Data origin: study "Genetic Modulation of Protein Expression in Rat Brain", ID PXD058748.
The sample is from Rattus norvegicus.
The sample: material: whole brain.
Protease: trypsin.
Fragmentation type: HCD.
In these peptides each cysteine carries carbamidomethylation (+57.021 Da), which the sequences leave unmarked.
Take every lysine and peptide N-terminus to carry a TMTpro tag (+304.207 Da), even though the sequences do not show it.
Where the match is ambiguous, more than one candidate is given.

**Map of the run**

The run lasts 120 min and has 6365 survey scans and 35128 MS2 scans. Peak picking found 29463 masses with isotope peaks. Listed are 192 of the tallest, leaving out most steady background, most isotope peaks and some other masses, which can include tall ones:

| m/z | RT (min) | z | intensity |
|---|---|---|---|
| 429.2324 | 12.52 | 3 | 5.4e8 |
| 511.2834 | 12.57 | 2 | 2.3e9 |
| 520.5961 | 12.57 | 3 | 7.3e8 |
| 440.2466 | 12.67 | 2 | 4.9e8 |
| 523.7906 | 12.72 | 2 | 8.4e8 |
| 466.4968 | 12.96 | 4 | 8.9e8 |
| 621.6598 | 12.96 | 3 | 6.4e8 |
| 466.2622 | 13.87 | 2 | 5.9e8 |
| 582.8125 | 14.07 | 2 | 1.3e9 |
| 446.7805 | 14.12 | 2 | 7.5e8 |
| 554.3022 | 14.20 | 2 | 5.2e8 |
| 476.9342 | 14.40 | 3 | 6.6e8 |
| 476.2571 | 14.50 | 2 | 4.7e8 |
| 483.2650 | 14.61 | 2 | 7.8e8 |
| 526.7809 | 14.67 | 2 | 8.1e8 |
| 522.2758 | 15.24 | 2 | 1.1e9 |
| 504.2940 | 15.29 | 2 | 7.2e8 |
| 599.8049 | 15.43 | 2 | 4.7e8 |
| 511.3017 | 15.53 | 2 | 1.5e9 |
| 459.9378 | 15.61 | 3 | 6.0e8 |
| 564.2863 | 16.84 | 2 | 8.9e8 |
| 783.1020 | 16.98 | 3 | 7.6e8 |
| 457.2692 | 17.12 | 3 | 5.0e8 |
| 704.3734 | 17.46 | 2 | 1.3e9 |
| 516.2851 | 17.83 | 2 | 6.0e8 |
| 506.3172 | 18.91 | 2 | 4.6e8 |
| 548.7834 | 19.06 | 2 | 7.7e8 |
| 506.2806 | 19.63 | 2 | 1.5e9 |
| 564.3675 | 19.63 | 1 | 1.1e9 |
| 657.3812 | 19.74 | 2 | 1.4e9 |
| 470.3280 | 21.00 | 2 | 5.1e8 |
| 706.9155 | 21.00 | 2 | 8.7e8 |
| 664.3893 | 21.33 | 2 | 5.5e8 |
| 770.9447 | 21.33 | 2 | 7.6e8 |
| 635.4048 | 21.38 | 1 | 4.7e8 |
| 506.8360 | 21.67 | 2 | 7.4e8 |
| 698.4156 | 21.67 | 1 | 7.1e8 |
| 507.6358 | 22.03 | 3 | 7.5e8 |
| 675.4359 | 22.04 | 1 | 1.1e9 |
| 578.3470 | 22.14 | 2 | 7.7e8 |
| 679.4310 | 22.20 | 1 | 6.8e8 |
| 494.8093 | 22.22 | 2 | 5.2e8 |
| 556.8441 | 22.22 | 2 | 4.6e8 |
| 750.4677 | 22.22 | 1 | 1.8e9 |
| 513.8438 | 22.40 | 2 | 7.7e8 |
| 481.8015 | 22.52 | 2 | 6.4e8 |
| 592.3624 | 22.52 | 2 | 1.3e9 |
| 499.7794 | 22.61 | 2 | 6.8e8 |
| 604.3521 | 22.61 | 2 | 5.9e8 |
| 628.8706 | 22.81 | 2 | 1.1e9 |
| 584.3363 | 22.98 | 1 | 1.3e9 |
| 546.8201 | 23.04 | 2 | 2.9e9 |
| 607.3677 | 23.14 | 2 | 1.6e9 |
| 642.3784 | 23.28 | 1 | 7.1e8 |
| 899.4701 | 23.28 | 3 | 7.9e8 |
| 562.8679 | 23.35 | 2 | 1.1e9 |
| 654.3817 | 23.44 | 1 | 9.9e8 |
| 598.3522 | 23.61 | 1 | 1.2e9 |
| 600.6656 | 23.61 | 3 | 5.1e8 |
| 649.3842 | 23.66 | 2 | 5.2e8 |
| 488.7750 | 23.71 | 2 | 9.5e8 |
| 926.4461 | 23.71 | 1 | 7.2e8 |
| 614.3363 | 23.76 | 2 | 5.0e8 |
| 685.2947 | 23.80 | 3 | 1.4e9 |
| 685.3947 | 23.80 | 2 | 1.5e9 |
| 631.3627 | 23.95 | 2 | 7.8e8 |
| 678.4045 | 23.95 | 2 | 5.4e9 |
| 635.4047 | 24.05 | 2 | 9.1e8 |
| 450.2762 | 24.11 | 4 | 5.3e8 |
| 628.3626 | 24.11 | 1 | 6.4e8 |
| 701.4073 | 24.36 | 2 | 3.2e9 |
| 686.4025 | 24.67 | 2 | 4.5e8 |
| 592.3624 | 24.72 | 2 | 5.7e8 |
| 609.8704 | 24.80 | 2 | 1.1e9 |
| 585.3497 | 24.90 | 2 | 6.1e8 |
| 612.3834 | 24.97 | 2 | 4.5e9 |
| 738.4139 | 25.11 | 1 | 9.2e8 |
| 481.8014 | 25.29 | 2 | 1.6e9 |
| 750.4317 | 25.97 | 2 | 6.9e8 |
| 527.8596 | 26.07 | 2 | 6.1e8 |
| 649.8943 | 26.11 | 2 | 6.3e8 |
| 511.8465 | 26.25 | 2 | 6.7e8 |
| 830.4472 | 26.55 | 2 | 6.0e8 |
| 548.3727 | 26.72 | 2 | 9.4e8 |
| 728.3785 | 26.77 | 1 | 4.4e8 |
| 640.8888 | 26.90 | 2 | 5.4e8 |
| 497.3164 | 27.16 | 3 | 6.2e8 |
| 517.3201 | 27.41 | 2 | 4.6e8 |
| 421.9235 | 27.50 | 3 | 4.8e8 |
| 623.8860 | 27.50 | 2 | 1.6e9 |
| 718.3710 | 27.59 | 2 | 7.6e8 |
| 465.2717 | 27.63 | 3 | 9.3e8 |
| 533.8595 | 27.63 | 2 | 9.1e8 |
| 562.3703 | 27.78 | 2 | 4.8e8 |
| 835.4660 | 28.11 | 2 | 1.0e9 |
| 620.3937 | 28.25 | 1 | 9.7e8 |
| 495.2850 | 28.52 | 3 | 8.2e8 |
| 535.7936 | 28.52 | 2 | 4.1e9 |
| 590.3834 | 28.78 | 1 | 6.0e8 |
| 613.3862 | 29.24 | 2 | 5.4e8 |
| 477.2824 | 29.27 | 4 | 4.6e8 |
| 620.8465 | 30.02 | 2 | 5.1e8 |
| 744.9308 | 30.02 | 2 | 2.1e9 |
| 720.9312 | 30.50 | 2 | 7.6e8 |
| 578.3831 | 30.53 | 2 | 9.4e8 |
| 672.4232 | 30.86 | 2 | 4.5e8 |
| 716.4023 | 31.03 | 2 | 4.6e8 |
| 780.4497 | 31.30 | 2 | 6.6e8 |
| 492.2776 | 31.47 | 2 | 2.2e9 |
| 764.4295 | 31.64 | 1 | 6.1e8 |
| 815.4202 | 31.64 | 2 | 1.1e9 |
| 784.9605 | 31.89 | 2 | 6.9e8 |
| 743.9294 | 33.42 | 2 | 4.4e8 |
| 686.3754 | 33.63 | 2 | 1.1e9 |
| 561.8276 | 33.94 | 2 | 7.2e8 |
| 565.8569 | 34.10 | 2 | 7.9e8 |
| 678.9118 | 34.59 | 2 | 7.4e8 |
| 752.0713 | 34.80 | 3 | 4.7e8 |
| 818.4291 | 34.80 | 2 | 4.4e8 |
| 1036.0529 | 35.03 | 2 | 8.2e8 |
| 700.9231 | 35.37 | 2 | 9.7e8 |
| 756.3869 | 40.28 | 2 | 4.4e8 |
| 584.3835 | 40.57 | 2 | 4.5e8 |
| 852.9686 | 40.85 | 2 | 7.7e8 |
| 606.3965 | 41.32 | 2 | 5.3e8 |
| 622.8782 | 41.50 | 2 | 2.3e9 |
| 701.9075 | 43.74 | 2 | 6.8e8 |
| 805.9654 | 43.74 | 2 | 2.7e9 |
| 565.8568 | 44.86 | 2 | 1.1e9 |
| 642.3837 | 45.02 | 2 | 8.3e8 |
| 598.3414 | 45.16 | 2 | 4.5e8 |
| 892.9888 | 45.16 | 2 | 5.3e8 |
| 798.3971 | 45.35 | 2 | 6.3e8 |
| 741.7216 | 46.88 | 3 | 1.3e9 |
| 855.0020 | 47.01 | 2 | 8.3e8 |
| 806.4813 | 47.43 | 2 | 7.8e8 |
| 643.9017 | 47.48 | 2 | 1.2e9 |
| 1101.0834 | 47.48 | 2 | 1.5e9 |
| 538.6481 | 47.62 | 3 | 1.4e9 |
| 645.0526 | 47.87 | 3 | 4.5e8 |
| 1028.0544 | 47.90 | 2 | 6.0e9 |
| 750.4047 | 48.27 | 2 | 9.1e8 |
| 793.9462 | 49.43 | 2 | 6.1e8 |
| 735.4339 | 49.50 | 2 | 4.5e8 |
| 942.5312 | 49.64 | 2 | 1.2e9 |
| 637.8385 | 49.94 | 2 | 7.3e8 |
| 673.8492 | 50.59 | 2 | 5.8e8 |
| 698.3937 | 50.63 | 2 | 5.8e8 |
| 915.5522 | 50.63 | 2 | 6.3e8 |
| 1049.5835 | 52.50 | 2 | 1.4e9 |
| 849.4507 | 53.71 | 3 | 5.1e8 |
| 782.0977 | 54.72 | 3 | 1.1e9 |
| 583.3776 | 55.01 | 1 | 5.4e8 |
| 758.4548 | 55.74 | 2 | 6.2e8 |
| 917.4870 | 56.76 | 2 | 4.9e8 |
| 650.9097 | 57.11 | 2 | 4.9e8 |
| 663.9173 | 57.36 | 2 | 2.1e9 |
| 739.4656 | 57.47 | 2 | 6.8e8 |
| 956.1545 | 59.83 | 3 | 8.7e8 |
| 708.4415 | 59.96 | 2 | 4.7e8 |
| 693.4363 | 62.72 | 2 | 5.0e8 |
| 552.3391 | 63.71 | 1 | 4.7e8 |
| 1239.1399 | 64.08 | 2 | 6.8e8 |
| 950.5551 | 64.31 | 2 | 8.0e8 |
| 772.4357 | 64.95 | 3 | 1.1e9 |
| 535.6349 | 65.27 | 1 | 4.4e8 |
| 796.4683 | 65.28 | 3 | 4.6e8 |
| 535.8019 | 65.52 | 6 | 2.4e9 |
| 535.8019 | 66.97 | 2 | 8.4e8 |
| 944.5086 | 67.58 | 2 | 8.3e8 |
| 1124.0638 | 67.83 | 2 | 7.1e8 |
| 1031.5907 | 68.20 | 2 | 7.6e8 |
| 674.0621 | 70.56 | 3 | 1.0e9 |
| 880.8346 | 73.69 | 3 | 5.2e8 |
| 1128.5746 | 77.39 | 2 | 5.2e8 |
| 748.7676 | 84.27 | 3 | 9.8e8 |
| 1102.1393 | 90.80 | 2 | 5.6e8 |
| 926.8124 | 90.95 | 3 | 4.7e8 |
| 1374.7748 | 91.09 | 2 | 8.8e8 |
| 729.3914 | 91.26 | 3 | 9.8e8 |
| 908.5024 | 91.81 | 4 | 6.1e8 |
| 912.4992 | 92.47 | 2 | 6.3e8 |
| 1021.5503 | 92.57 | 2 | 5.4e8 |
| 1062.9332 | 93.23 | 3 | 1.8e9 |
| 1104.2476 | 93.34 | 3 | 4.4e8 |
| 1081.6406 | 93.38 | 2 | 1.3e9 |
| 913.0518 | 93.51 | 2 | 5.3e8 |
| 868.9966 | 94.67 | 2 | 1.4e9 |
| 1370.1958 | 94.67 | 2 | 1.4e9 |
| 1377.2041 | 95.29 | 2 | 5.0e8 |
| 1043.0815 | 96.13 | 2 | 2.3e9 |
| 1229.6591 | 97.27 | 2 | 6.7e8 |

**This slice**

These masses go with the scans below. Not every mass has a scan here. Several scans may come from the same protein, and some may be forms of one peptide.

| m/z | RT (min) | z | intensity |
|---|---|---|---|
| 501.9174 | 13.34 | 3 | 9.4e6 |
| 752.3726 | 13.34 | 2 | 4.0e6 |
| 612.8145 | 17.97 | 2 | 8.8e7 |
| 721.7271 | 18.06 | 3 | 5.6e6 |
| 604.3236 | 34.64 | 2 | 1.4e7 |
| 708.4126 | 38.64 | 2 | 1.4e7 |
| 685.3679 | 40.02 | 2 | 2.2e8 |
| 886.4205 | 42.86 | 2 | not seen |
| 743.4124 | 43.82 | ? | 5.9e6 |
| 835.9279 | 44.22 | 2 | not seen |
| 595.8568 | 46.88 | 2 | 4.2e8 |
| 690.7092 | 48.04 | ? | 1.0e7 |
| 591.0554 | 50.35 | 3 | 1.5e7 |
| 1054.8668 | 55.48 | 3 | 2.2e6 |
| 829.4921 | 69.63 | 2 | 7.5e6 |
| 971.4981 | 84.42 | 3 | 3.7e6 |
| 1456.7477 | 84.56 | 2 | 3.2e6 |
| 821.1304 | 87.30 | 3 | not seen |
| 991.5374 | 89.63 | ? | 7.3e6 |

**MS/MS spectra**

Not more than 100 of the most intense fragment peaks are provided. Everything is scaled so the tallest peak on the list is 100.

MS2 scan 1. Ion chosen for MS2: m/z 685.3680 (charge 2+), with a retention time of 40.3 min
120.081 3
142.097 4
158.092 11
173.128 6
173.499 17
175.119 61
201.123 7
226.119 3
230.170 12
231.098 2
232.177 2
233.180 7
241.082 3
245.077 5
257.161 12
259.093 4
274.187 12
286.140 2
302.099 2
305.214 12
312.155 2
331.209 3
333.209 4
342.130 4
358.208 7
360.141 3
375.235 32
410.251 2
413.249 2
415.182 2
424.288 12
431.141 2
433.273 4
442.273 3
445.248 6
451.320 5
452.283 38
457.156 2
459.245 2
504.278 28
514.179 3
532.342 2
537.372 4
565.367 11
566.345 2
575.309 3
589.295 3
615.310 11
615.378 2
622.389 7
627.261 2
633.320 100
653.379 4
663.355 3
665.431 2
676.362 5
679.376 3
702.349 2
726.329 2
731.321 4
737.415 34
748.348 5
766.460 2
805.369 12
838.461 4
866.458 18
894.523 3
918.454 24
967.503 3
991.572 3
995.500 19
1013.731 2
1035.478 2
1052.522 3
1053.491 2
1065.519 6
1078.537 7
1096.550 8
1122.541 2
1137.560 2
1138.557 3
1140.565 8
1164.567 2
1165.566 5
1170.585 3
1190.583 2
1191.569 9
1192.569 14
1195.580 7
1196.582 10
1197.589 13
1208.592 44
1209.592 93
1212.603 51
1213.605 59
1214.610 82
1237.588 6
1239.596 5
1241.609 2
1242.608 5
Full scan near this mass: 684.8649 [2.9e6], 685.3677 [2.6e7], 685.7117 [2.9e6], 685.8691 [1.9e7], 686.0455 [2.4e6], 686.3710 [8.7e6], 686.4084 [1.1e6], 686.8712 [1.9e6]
Likeliest peptide: FLGDEETVR
Probability: 99%
Source protein: Phosphoglycerate mutase 1 (Pgam1, P25113) (or a close relative)
Explained peaks: 120.08 immonium F, 158.09 y1-NH3, 173.13 int. TV-CO, 175.12 y1, 201.12 int. TV, 231.10 int. ET, 241.08 int. EE-H2O, 245.08 int. DE, 257.16 y2-NH3, 259.09 int. EE, 274.19 y2, 286.14 int. LGD, 302.10 int. GDE, 305.21 cleaved tag, 342.13 int. EET-H2O, 358.21 y3-NH3, 360.14 int. EET, 375.24 y3, 415.18 int. LGDE, 424.29 a1, 431.14 int. GDEE, 452.28 b1, 504.28 y4, 537.37 a2, 565.37 b2, 615.31 y5-H2O, 622.39 b3, 633.32 y5, 676.36 precursor-H2O++, 731.32 y6-NH3, 737.42 b4, 748.35 y6, 805.37 y7, 838.46 a5, 866.46 b5, 918.45 y8, 967.50 a6, 995.50 b6, 1078.54 b7-H2O, 1096.55 b7

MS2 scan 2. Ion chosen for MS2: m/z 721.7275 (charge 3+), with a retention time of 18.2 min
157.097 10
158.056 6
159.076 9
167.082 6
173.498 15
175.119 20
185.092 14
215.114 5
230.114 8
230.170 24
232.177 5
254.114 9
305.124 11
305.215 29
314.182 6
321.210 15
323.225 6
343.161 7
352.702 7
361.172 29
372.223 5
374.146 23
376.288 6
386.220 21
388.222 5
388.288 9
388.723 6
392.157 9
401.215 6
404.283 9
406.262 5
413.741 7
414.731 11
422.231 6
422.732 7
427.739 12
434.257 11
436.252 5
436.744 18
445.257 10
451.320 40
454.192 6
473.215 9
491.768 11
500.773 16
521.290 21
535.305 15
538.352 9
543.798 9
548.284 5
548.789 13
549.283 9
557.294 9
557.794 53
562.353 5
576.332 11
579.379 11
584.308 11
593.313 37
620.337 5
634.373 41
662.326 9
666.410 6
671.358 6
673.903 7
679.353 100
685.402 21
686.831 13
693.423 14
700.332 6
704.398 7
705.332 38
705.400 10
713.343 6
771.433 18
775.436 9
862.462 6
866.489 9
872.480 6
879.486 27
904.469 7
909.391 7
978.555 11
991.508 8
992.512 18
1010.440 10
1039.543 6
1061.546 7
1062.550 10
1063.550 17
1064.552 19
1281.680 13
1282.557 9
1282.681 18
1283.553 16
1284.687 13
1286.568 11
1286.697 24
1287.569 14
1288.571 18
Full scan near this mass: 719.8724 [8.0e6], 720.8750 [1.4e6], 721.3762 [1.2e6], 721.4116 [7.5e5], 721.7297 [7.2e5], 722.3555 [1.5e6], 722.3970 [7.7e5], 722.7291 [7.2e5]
Likeliest peptide: SELHTQNAVGENQK
Probability: 99%
Source protein: Contactin associated protein 4 (Predicted) (Cntnap4, A6IZC7)
Explained peaks: 305.22 cleaved tag, 386.22 b4++, 427.74 b5-H2O++, 436.74 b5++, 451.32 y1, 491.77 b6-H2O++, 500.77 b6++, 521.29 b2, 548.79 b7-H2O++, 549.28 b7-NH3++, 557.79 b7++, 562.35 y2-NH3, 579.38 y2, 584.31 b8-H2O++, 593.31 b8++, 634.37 b3, 671.36 b10++, 693.42 y3, 771.43 b4, 862.46 y5-NH3, 872.48 b5, 879.49 y5, 978.56 y6, 1284.69 b9

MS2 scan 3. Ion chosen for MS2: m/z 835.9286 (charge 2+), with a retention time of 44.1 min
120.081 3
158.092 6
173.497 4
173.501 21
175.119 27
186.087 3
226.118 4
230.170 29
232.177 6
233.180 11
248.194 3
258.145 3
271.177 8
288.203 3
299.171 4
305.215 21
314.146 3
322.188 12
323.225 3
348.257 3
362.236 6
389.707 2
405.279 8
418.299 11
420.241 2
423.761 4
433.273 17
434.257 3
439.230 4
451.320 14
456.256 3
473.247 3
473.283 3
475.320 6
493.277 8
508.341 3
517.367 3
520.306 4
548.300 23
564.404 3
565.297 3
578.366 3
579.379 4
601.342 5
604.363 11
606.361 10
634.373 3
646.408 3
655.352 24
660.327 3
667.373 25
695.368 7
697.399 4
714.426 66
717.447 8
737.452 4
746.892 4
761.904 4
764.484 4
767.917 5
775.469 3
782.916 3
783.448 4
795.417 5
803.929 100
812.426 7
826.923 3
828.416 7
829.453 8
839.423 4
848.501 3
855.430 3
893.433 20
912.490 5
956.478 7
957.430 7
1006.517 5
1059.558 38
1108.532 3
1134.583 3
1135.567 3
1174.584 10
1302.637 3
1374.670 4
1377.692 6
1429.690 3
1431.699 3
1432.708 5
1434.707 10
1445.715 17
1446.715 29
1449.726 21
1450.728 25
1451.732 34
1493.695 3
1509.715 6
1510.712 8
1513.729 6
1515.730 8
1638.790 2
Likeliest peptide: QDFM(+15.99)DLQGQLR
Probability: 99%
Source protein: Carnitine O-acetyltransferase (Crat, Q704S8)
Explained peaks: 120.08 immonium F, 158.09 y1-NH3, 175.12 y1, 271.18 y2-NH3, 288.20 y2, 299.17 int. LQG, 305.22 cleaved tag, 314.15 int. QGQ, 405.28 a1, 433.27 b1, 456.26 y4-NH3, 473.28 y4, 520.31 a2, 548.30 b2, 601.34 y5, 667.37 a3, 695.37 b3, 697.40 y6-NH3, 714.43 y6, 803.93 precursor-CH4SO++, 812.43 y7-NH3, 826.92 precursor-H2O++, 829.45 y7, 893.43 b5-CH4SO, 912.49 y8-CH4SO, 957.43 b5, 1006.52 b6-CH4SO, 1059.56 y9-CH4SO, 1134.58 b7-CH4SO, 1174.58 y10-CH4SO

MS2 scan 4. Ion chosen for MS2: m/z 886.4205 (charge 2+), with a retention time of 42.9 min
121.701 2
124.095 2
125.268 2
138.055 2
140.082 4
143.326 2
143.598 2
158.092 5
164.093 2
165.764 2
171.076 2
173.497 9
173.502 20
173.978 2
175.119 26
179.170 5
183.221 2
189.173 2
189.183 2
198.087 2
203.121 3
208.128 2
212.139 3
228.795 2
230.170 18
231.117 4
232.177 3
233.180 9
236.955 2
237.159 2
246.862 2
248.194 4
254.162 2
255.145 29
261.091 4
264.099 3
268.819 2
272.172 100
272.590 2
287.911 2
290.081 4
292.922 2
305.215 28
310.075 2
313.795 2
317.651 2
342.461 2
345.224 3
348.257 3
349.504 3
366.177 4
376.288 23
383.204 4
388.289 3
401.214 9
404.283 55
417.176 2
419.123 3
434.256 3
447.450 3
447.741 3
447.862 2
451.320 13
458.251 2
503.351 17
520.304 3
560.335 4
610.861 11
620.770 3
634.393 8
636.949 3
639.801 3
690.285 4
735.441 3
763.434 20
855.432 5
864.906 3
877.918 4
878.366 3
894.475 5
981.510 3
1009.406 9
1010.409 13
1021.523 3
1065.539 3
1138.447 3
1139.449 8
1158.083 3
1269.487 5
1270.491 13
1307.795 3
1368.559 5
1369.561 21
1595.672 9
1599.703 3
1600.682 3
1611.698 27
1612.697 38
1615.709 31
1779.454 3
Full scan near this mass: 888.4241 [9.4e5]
Likeliest peptide: VVMEMSTCEEPR
Probability: 99%
Source protein: Similar to CG31653-PA, isoform CRA_a (Bltp3b, A6IFS5)
Explained peaks: 158.09 y1-NH3, 175.12 y1, 203.12 int. VM-CO, 231.12 int. VM, 254.16 y2-H2O, 255.15 y2-NH3, 261.09 int. ME, 272.17 y2, 290.08 int. CE, 305.22 cleaved tag, 376.29 a1, 383.20 y3-H2O, 401.21 y3, 404.28 b1, 419.12 int. CEE, 503.35 b2, 634.39 b3, 690.29 y5, 735.44 a4, 763.43 b4, 878.37 y7, 894.48 b5, 981.51 b6, 1009.41 y8, 1138.45 y9, 1269.49 y10, 1368.56 y11

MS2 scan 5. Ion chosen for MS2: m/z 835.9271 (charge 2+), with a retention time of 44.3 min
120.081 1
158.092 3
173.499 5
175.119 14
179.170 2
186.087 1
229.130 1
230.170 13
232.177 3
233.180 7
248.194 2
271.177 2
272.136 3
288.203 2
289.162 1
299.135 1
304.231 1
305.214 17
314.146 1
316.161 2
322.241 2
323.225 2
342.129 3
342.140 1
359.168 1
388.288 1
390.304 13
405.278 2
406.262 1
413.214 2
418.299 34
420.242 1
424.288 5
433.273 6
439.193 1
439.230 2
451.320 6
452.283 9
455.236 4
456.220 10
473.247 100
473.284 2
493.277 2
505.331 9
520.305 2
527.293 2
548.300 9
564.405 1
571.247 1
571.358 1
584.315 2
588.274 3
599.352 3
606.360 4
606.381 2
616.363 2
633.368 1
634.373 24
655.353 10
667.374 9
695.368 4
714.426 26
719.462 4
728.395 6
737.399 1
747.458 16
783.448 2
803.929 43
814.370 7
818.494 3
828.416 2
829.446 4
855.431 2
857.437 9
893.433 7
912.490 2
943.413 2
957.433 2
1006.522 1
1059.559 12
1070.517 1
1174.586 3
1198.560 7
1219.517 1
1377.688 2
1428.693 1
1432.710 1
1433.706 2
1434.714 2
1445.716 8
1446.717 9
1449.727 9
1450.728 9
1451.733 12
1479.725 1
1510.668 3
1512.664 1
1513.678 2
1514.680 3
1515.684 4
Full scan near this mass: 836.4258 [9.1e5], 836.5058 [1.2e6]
Same precursor as scan 3 and at about the same time. Shared peaks include that scan's b2, b3, b5, y1, y2, y4, y6 and y7.
Likeliest peptide: QDFM(+15.99)DLQGQLR
Probability: 99%
Source protein: Carnitine O-acetyltransferase (Crat, Q704S8)
Explained peaks: 120.08 immonium F, 158.09 y1-NH3, 175.12 y1, 271.18 y2-NH3, 288.20 y2, 305.21 cleaved tag, 405.28 a1, 433.27 b1, 473.28 y4, 520.31 a2, 548.30 b2, 584.32 y5-NH3, 667.37 a3, 695.37 b3, 714.43 y6, 803.93 precursor-CH4SO++, 829.45 y7, 893.43 b5-CH4SO, 912.49 y8-CH4SO, 957.43 b5, 1006.52 b6-CH4SO, 1059.56 y9-CH4SO, 1070.52 b6, 1174.59 y10-CH4SO

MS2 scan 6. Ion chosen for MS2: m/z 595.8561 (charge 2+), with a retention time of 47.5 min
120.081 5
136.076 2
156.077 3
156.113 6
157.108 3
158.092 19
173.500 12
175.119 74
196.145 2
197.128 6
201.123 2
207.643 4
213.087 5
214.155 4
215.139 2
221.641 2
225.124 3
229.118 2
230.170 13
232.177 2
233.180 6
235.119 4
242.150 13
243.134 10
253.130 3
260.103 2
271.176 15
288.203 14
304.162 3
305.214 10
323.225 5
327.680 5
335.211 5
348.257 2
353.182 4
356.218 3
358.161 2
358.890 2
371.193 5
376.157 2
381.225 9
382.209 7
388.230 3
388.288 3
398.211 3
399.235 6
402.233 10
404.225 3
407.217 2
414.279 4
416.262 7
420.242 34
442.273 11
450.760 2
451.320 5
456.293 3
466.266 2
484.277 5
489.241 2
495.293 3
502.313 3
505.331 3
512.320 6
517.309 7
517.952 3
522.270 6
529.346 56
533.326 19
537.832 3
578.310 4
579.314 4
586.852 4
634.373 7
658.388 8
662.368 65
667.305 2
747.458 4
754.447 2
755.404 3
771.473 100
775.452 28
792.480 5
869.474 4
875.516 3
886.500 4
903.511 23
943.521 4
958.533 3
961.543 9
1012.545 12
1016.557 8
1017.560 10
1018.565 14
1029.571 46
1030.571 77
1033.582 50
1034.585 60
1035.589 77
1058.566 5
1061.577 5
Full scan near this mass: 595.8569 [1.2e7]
Likeliest peptide: DIELQIR
Probability: 95%
Source protein: Dynamin-1-like protein (Dnm1l, O35303)
Explained peaks: 157.11 y1-H2O, 158.09 y1-NH3, 175.12 y1, 214.16 int. LQ-CO, 215.14 int. IE-CO, 225.12 int. IE-H2O, 242.15 int. LQ, 243.13 int. IE, 271.18 y2-NH3, 288.20 y2, 305.21 cleaved tag, 353.18 int. ELQ-H2O, 356.22 int. IEL, 371.19 int. ELQ, 399.24 y3-NH3, 416.26 y3, 420.24 b1, 484.28 int. IELQ, 505.33 a2, 512.32 y4-NH3, 529.35 y4, 533.33 b2, 586.85 precursor-H2O++, 634.37 a3, 658.39 y5, 662.37 b3, 747.46 a4, 754.45 y6-NH3, 771.47 y6, 775.45 b4, 875.52 a5, 903.51 b5

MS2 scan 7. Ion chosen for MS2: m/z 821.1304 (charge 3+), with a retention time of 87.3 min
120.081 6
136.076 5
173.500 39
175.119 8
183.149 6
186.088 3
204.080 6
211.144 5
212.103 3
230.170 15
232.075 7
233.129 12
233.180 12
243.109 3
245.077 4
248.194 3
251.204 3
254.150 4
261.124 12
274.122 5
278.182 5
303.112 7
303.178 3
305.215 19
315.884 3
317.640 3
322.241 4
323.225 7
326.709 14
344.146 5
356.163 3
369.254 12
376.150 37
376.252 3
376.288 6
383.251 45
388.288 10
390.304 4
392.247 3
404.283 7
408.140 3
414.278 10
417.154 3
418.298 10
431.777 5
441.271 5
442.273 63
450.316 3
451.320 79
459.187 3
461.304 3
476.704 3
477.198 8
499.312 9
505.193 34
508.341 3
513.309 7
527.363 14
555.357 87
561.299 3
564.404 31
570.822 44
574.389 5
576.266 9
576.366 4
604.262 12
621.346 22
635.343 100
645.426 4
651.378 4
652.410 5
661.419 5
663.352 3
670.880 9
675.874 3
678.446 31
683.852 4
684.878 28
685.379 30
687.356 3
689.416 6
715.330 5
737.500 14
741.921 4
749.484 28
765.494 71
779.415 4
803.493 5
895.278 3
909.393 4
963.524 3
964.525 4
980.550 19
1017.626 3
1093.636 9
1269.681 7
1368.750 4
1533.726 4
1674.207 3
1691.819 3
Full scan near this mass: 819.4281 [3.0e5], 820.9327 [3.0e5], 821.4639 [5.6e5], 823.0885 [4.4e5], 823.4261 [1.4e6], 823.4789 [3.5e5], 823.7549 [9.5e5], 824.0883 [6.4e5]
Likeliest peptide: HLPLPYDEVICAANLK
Probability: 99%
Source protein: FIG4 phosphoinositide 5-phosphatase (Fig4, A6KTC8)
Explained peaks: 136.08 immonium Y, 183.15 int. LP-CO, 186.09 int. AN, 204.08 int. CA-CO, 211.14 int. LP, 232.08 int. CA, 233.13 int. PY-CO, 245.08 int. DE, 261.12 int. PY, 274.12 int. IC, 278.18 b2++, 303.11 int. CAA, 305.22 cleaved tag, 326.71 b3++, 344.15 int. DEV, 376.15 int. PYD, 383.25 b4++, 408.14 int. YDE, 414.28 a1, 417.15 int. CAAN, 431.78 b5++, 442.27 b1, 451.32 y1, 505.19 int. PYDE, 513.31 b6++, 527.36 a2, 555.36 b2, 564.40 y2, 570.82 b7++, 604.26 int. PYDEV, 635.34 b8++, 652.41 b3, 661.42 y3-NH3, 675.87 b9-H2O++, 678.45 y3, 684.88 b9++, 685.38 b9++ 13C, 715.33 int. PLPYDE, 737.50 a4, 749.48 y4, 765.49 b4, 803.49 y5-NH3, 963.52 y6-NH3, 964.53 y6-NH3 13C, 980.55 y6, 1093.64 y7, 1269.68 b8, 1368.75 b9

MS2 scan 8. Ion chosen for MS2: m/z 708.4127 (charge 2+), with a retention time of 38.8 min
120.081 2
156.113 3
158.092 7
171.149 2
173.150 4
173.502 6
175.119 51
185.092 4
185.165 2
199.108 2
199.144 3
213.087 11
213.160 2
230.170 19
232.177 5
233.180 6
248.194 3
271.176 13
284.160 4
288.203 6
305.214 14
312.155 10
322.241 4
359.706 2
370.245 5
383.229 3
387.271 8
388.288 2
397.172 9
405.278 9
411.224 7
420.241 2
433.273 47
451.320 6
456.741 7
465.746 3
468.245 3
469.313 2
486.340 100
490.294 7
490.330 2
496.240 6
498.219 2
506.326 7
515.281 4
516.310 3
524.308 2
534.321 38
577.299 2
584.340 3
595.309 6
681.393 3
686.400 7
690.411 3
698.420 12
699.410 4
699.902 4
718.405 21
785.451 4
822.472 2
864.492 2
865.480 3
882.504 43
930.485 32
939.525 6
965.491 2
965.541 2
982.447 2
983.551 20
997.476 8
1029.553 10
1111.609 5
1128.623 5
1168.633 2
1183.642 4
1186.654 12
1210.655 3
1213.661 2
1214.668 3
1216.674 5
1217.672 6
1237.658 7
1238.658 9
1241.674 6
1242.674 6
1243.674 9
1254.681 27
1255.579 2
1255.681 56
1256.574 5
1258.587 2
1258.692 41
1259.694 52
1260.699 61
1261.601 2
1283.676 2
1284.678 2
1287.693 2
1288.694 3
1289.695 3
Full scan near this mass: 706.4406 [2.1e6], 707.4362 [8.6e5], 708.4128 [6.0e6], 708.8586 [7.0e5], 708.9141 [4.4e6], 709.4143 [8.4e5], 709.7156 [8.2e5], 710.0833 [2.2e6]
Likeliest peptide: QTPSPDVVLR
Probability: 99%
Source protein: LIM and calponin homology domains 1 (Limch1, A0A8I6A611)
Explained peaks: 158.09 y1-NH3, 171.15 int. VV-CO, 175.12 y1, 185.09 int. PS, 185.17 int. VL-CO, 199.11 int. TP, 199.14 int. VV, 213.09 int. PD, 213.16 int. VL, 271.18 y2-NH3, 288.20 y2, 305.21 cleaved tag, 312.16 int. PDV, 370.25 y3-NH3, 387.27 y3, 397.17 int. PSPD, 405.28 a1, 411.22 int. PDVV, 433.27 b1, 469.31 y4-NH3, 486.34 y4, 496.24 int. PSPDV, 506.33 a2, 516.31 b2-H2O, 524.31 int. PDVVL, 534.32 b2, 584.34 y5-NH3, 595.31 int. PSPDVV, 681.39 y6-NH3, 690.41 a4, 698.42 y6, 699.41 precursor-H2O++, 699.90 precursor-NH3++, 718.41 b4, 785.45 y7, 864.49 y8-H2O, 865.48 y8-NH3, 882.50 y8, 930.49 b6, 965.54 y9-H2O, 983.55 y9, 1029.55 b7, 1128.62 b8

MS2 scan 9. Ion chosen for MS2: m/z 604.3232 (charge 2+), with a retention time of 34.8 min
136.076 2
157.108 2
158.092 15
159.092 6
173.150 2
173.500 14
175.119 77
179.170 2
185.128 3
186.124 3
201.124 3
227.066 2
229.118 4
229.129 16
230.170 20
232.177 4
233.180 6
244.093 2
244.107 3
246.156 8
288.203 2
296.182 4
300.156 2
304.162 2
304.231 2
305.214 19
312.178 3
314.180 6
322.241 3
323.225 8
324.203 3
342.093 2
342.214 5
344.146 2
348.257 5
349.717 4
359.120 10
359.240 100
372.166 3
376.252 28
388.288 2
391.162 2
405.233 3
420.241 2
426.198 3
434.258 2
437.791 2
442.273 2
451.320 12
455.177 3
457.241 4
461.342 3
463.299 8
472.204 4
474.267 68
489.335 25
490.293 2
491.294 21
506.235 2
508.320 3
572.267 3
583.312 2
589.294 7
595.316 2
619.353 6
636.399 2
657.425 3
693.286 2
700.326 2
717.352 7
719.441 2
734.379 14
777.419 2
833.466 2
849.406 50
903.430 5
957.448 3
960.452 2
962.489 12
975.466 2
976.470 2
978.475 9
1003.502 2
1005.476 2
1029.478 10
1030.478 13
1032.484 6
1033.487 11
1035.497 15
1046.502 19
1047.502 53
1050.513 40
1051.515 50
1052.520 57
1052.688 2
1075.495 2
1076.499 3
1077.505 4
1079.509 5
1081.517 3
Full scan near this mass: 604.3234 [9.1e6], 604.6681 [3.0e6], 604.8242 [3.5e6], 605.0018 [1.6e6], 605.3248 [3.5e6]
Likeliest peptide: WQDDLAR
Probability: 99%
Source protein: LIM and calponin homology domains 1 (Limch1, A0A8I6A611)
Explained peaks: 157.11 y1-H2O, 158.09 y1-NH3, 159.09 immonium W, 175.12 y1, 185.13 int. LA, 201.12 int. DL-CO, 229.12 int. DL, 229.13 y2-NH3, 244.09 int. QD, 246.16 y2, 300.16 int. DLA, 305.21 cleaved tag, 342.21 y3-NH3, 344.15 int. DDL, 359.12 int. QDD, 359.24 y3, 457.24 y4-NH3, 463.30 a1, 472.20 int. QDDL, 474.27 y4, 491.29 b1, 572.27 y5-NH3, 589.29 y5, 595.32 precursor-H2O++, 619.35 b2, 700.33 y6-NH3, 717.35 y6, 734.38 b3, 849.41 b4, 962.49 b5

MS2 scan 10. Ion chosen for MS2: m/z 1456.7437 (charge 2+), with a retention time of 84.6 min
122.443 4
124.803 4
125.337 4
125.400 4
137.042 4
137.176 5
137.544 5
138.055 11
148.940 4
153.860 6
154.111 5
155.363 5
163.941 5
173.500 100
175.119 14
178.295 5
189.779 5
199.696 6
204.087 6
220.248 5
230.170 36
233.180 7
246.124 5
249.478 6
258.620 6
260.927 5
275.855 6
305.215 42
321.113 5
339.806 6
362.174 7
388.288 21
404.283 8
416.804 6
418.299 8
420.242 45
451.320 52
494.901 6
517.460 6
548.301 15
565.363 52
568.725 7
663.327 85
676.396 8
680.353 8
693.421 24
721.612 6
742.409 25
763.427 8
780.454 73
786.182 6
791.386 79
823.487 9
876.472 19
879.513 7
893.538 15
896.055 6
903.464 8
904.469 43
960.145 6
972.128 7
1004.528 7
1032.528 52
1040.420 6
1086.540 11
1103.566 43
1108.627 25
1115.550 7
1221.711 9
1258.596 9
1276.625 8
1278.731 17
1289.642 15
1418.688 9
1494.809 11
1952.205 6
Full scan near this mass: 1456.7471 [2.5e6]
Likeliest peptide: DQDQLQAWESEGLSQISQNK
Probability: 99%
Source protein: UDP-N-acetylglucosamine pyrophosphorylase 1 (Uap1, D3ZF39)
Explained peaks: 305.22 cleaved tag, 420.24 b1, 451.32 y1, 548.30 b2, 565.36 y2, 663.33 b3, 676.40 y3-NH3, 693.42 y3, 763.43 y4-NH3, 780.45 y4, 791.39 b4, 876.47 a5, 893.54 y5, 904.47 b5, 1004.53 a6, 1032.53 b6, 1086.54 b7-NH3, 1103.57 b7, 1108.63 y7, 1221.71 y8, 1278.73 y9, 1289.64 b8, 1418.69 b9, 1494.81 y11

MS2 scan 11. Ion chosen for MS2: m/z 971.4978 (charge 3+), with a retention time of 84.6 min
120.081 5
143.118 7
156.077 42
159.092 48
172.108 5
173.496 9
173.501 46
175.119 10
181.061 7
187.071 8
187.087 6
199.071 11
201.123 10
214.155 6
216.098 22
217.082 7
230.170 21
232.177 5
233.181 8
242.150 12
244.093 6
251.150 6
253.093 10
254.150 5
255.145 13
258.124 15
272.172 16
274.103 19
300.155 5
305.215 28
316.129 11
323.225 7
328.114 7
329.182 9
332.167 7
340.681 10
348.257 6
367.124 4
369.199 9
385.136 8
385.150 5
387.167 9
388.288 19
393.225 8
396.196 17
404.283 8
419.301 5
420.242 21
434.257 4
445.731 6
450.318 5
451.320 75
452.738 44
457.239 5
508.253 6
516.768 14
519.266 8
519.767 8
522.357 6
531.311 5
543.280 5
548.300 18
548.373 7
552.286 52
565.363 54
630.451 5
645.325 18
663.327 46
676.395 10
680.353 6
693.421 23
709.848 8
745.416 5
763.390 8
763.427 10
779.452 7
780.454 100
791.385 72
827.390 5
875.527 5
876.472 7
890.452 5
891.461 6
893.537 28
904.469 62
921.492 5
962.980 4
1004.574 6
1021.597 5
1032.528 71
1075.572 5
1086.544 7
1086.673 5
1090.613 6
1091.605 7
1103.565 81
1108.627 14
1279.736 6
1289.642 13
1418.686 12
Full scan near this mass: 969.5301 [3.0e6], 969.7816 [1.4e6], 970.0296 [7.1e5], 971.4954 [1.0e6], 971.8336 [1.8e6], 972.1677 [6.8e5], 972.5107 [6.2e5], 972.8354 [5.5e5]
Same neutral mass as scan 10, at another charge and at about the same time. Recurring here: scan 10's b8, b9, y1, y2, y3, y4, y5 and y7.
Likeliest peptide: DQDQLQAWESEGLSQISQNK
Probability: 99%
Source protein: UDP-N-acetylglucosamine pyrophosphorylase 1 (Uap1, D3ZF39)
Explained peaks: 159.09 immonium W, 187.07 int. EG, 199.07 int. ES-H2O, 201.12 int. LS, 214.16 int. QL-CO, 216.10 int. SQ, 217.08 int. ES, 242.15 int. QL, 244.09 int. QD, 258.12 int. AW, 274.10 int. SEG, 300.16 int. EGL, 305.22 cleaved tag, 316.13 int. WE, 329.18 int. LSQ, 387.17 int. AWE, 420.24 b1, 451.32 y1, 457.24 int. QISQ, 548.30 b2, 565.36 y2, 663.33 b3, 676.40 y3-NH3, 693.42 y3, 763.39 a4, 763.43 y4-NH3, 780.45 y4, 791.39 b4, 875.53 y5-H2O, 876.47 a5, 893.54 y5, 904.47 b5, 1004.57 y6-NH3, 1021.60 y6, 1032.53 b6, 1075.57 a7, 1086.54 b7-NH3, 1090.61 y7-H2O, 1091.61 y7-NH3, 1103.57 b7, 1108.63 y7, 1289.64 b8, 1418.69 b9

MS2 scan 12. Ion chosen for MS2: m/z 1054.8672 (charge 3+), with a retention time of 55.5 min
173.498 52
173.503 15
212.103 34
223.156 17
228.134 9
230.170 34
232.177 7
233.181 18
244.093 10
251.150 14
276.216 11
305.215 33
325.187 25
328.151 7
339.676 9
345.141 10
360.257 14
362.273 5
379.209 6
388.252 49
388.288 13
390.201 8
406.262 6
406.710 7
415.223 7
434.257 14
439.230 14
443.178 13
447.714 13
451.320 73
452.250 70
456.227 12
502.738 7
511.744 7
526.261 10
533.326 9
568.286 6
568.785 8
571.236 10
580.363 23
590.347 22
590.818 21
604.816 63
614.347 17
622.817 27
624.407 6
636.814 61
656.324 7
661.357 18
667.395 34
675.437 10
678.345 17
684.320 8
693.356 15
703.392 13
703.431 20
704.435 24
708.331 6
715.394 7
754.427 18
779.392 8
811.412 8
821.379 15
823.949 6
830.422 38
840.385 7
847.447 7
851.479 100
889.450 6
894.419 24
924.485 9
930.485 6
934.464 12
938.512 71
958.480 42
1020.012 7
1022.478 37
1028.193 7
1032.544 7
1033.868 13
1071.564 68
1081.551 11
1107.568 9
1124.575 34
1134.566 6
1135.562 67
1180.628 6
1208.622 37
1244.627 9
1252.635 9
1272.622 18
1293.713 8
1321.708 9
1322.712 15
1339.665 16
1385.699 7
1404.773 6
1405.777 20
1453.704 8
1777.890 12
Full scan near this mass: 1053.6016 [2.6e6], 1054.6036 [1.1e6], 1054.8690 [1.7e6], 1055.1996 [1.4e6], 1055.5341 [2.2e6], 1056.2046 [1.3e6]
Likeliest peptide: M(+15.99)PETDQLHLPNLNSQADSPSSEK
Probability: 99%
Source protein: LIM and calponin homology domains 1 (Limch1, A0A8I6A611)
Explained peaks: 305.22 cleaved tag, 325.19 int. LPN, 328.15 int. PET, 345.14 int. TDQ, 379.21 int. QLH, 439.23 int. PNLN, 443.18 int. PETD, 451.32 y1, 452.25 b1, 526.26 int. PNLNS, 571.24 int. PETDQ, 580.36 y2, 614.35 b3-CH4SO, 636.81 b8++, 667.40 y3, 678.35 b3, 684.32 int. PETDQL, 693.36 b9++, 715.39 b4-CH4SO, 754.43 y4, 779.39 b4, 830.42 b5-CH4SO, 851.48 y5, 889.45 y14++, 894.42 b5, 938.51 y6, 958.48 b6-CH4SO, 1020.01 b15++, 1022.48 b6, 1071.56 b7-CH4SO, 1107.57 a7, 1124.58 y8, 1135.56 b7, 1208.62 b8-CH4SO, 1244.63 a8, 1252.64 y9, 1272.62 b8, 1321.71 b9-CH4SO, 1339.67 y10, 1385.70 b9, 1453.70 y11, 1777.89 y14

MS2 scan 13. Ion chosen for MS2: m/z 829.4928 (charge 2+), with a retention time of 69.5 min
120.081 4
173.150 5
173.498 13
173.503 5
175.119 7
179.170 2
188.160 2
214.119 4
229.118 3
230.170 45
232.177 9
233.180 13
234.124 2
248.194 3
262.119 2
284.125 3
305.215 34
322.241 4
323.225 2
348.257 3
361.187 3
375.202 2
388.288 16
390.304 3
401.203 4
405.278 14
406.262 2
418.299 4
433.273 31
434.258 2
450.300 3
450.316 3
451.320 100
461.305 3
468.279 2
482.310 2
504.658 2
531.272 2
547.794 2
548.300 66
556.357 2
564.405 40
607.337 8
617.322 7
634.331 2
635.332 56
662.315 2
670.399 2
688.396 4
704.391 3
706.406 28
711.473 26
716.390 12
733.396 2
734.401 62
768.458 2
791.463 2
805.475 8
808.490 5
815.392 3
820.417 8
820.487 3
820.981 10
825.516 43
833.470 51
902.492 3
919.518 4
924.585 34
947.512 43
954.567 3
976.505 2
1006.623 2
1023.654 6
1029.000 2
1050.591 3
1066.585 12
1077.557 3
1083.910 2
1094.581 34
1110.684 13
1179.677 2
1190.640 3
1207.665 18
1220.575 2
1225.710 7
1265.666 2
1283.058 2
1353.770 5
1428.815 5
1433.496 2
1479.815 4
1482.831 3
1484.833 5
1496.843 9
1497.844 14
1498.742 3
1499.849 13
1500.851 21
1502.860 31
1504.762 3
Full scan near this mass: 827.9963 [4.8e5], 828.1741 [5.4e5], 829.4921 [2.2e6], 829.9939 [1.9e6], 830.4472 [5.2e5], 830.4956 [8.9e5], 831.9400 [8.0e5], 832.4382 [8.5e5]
Likeliest peptide: QDSVVNFLK
Probability: 99%
Source protein: Carnitine O-acetyltransferase (Crat, Q704S8)
Explained peaks: 120.08 immonium F, 214.12 int. VN, 234.12 int. NF-CO, 262.12 int. NF, 305.22 cleaved tag, 361.19 int. VNF, 375.20 int. NFL, 401.20 int. DSVV, 405.28 a1, 433.27 b1, 451.32 y1, 531.27 b2-NH3, 548.30 b2, 564.41 y2, 607.34 a3, 617.32 b3-H2O, 635.33 b3, 706.41 a4, 711.47 y3, 716.39 b4-H2O, 734.40 b4, 805.48 a5, 808.49 y4-NH3, 820.49 precursor-H2O++, 820.98 precursor-NH3++, 825.52 y4, 833.47 b5, 919.52 a6, 924.59 y5, 947.51 b6, 1006.62 y6-NH3, 1023.65 y6, 1066.59 a7, 1077.56 b7-NH3, 1094.58 b7, 1110.68 y7, 1179.68 a8, 1190.64 b8-NH3, 1207.67 b8, 1225.71 y8

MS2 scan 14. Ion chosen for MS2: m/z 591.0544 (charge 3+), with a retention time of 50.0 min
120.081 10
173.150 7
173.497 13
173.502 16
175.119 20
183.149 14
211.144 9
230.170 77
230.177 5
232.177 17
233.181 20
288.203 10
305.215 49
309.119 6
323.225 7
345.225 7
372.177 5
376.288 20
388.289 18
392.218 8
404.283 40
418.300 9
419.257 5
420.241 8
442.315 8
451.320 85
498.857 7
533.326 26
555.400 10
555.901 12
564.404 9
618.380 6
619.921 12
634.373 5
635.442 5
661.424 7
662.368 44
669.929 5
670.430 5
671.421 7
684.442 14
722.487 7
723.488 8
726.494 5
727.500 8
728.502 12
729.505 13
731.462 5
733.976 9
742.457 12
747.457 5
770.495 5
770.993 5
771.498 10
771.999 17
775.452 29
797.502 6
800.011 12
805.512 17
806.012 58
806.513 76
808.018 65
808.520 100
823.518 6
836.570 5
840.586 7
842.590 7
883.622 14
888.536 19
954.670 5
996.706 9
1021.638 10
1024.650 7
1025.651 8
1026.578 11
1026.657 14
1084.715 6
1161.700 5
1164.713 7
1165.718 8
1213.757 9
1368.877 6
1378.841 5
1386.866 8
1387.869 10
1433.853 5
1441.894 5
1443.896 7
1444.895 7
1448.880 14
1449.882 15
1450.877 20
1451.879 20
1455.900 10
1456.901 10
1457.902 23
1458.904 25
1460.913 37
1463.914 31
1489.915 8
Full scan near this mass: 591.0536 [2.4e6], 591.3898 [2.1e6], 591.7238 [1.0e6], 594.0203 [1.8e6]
Likeliest peptide: VEEIIKK
Probability: 75%
Could also be: VEEILKK [20%]
The sequence fits with Ile and with Leu.
Source protein: Protein phosphatase 1A (Ppm1a, P20650) (or a close relative)
Explained peaks (best match): 305.22 cleaved tag, 372.18 int. EEI, 376.29 a1, 404.28 b1, 442.32 y2++, 451.32 y1, 498.86 y3++, 533.33 b2, 555.40 y4++, 555.90 y4++ 13C, 619.92 y5++, 634.37 a3, 662.37 b3, 684.44 y6++, 747.46 a4, 775.45 b4, 883.62 y2, 888.54 b5, 996.71 y3

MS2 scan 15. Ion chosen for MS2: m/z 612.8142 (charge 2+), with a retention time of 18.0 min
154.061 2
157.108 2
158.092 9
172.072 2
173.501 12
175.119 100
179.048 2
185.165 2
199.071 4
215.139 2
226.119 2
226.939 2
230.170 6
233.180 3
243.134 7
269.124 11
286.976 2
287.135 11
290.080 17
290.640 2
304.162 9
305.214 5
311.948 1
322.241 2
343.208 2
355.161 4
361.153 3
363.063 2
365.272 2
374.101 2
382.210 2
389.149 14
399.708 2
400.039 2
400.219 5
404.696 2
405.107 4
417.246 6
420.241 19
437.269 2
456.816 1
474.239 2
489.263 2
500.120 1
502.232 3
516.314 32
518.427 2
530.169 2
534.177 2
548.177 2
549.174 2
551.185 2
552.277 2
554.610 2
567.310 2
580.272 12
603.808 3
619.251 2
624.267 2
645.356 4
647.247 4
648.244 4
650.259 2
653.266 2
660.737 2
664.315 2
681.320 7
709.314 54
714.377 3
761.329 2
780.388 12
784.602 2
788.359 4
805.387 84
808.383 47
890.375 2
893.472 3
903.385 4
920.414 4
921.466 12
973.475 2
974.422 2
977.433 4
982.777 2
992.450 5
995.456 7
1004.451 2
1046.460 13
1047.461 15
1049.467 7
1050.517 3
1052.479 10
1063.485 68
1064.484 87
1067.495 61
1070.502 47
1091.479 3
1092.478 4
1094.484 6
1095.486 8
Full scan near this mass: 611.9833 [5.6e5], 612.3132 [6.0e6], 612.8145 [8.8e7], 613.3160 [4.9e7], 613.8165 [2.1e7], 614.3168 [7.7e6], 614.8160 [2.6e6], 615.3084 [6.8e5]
Likeliest peptide: DCEVIER
Probability: 99%
Source protein: Dynamin-1-like protein (Dnm1l, O35303)
Explained peaks: 157.11 y1-H2O, 158.09 y1-NH3, 175.12 y1, 215.14 int. IE-CO, 243.13 int. IE, 287.14 y2-NH3, 290.08 int. CE, 304.16 y2, 305.21 cleaved tag, 389.15 int. CEV, 400.22 y3-NH3, 417.25 y3, 420.24 b1, 502.23 int. CEVI, 516.31 y4, 552.28 a2, 580.27 b2, 603.81 precursor-H2O++, 645.36 y5, 681.32 a3, 709.31 b3, 780.39 a4, 788.36 y6-NH3, 805.39 y6, 808.38 b4, 893.47 a5, 921.47 b5, 1050.52 b6

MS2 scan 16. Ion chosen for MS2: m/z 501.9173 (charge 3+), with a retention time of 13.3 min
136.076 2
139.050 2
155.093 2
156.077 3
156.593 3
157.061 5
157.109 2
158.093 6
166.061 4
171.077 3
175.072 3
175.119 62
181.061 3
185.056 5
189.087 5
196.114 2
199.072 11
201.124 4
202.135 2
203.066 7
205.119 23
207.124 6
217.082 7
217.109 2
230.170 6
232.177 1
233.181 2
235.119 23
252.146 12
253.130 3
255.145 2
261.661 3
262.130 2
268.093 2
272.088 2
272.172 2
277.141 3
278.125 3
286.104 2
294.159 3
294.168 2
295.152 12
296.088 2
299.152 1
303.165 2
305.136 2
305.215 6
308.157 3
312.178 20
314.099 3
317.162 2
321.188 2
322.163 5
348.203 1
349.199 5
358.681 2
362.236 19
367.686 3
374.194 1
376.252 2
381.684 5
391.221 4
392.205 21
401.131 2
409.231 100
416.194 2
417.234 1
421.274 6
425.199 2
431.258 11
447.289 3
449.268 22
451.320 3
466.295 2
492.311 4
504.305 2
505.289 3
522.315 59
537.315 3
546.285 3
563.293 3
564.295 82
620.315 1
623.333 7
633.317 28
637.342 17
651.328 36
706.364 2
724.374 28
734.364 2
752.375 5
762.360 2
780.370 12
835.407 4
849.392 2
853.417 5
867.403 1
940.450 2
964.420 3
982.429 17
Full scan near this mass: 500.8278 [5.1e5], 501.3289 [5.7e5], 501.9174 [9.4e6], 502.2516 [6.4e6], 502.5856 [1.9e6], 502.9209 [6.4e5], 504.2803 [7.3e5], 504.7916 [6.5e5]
Likeliest peptide: GSDSESDLPHR
Probability: 99%
Source protein: LIM and calponin homology domains 1 (Limch1, A0A8I6A611)
Explained peaks: 156.59 y2++, 157.11 y1-H2O, 158.09 y1-NH3, 175.07 int. SD-CO, 175.12 y1, 185.06 int. SD-H2O, 189.09 int. SE-CO, 199.07 int. SE-H2O, 203.07 int. SD, 205.12 y3++, 207.12 int. PH-CO, 217.08 int. SE, 235.12 int. PH, 261.66 y4++, 294.17 y2-H2O, 295.15 y2-NH3, 305.22 cleaved tag, 312.18 y2, 348.20 int. LPH, 362.24 b1, 391.22 y3-H2O, 392.21 y3-NH3, 409.23 y3, 421.27 a2, 431.26 b2-H2O, 449.27 b2, 504.31 y4-H2O, 505.29 y4-NH3, 522.32 y4, 546.29 b3-H2O, 564.30 b3, 620.32 y5-NH3, 623.33 a4, 633.32 b4-H2O, 637.34 y5, 651.33 b4, 706.36 y6-H2O, 724.37 y6, 752.38 precursor++, 762.36 b5-H2O, 780.37 b5, 835.41 y7-H2O, 849.39 b6-H2O, 853.42 y7, 867.40 b6, 940.45 y8, 964.42 b7-H2O, 982.43 b7

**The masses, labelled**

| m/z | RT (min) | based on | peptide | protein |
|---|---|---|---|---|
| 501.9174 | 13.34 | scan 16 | GSDSESDLPHR | Limch1 |
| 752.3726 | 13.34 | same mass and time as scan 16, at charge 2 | GSDSESDLPHR | Limch1 |
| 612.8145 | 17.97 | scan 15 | DCEVIER | Dnm1l |
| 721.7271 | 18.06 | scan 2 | SELHTQNAVGENQK | Cntnap4 |
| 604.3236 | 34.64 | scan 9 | WQDDLAR | Limch1 |
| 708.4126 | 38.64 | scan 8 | QTPSPDVVLR | Limch1 |
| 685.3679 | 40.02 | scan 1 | FLGDEETVR | Pgam1 (or a close relative) |
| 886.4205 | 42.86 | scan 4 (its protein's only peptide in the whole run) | VVMEMSTCEEPR | Bltp3b (rests on one peptide) |
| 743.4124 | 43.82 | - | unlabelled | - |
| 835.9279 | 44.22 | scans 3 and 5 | QDFM(+15.99)DLQGQLR | Crat |
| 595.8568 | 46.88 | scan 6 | DIELQIR | Dnm1l |
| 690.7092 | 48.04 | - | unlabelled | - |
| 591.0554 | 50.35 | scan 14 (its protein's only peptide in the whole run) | VEEIIKK (I or L uncertain) | Ppm1a (or a close relative) (rests on one peptide) |
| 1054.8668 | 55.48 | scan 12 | M(+15.99)PETDQLHLPNLNSQADSPSSEK | Limch1 |
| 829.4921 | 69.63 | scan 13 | QDSVVNFLK | Crat |
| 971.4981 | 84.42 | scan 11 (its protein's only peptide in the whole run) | DQDQLQAWESEGLSQISQNK | Uap1 (rests on one peptide) |
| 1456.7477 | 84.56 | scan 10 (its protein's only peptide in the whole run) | DQDQLQAWESEGLSQISQNK | Uap1 (rests on one peptide) |
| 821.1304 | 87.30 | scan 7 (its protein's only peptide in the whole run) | HLPLPYDEVICAANLK | Fig4 (rests on one peptide) |
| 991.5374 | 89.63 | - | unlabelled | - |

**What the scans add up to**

- Scans 3, 5 and 13: 2 peptides of Carnitine O-acetyltransferase (Crat, Q704S8). These scans cover residues 127-137 and 187-195 of its 626 residues.
- Scans 6 and 15: 2 peptides of Dynamin-1-like protein (Dnm1l, O35303). These scans cover residues 174-180 and 662-668 of its 755 residues.
- Scans 8, 9, 12 and 16: 4 peptides of LIM and calponin homology domains 1 (Limch1, A0A8I6A611). These scans cover residues 214-223, 230-240, 814-820 and 1185-1207 of its 1538 residues.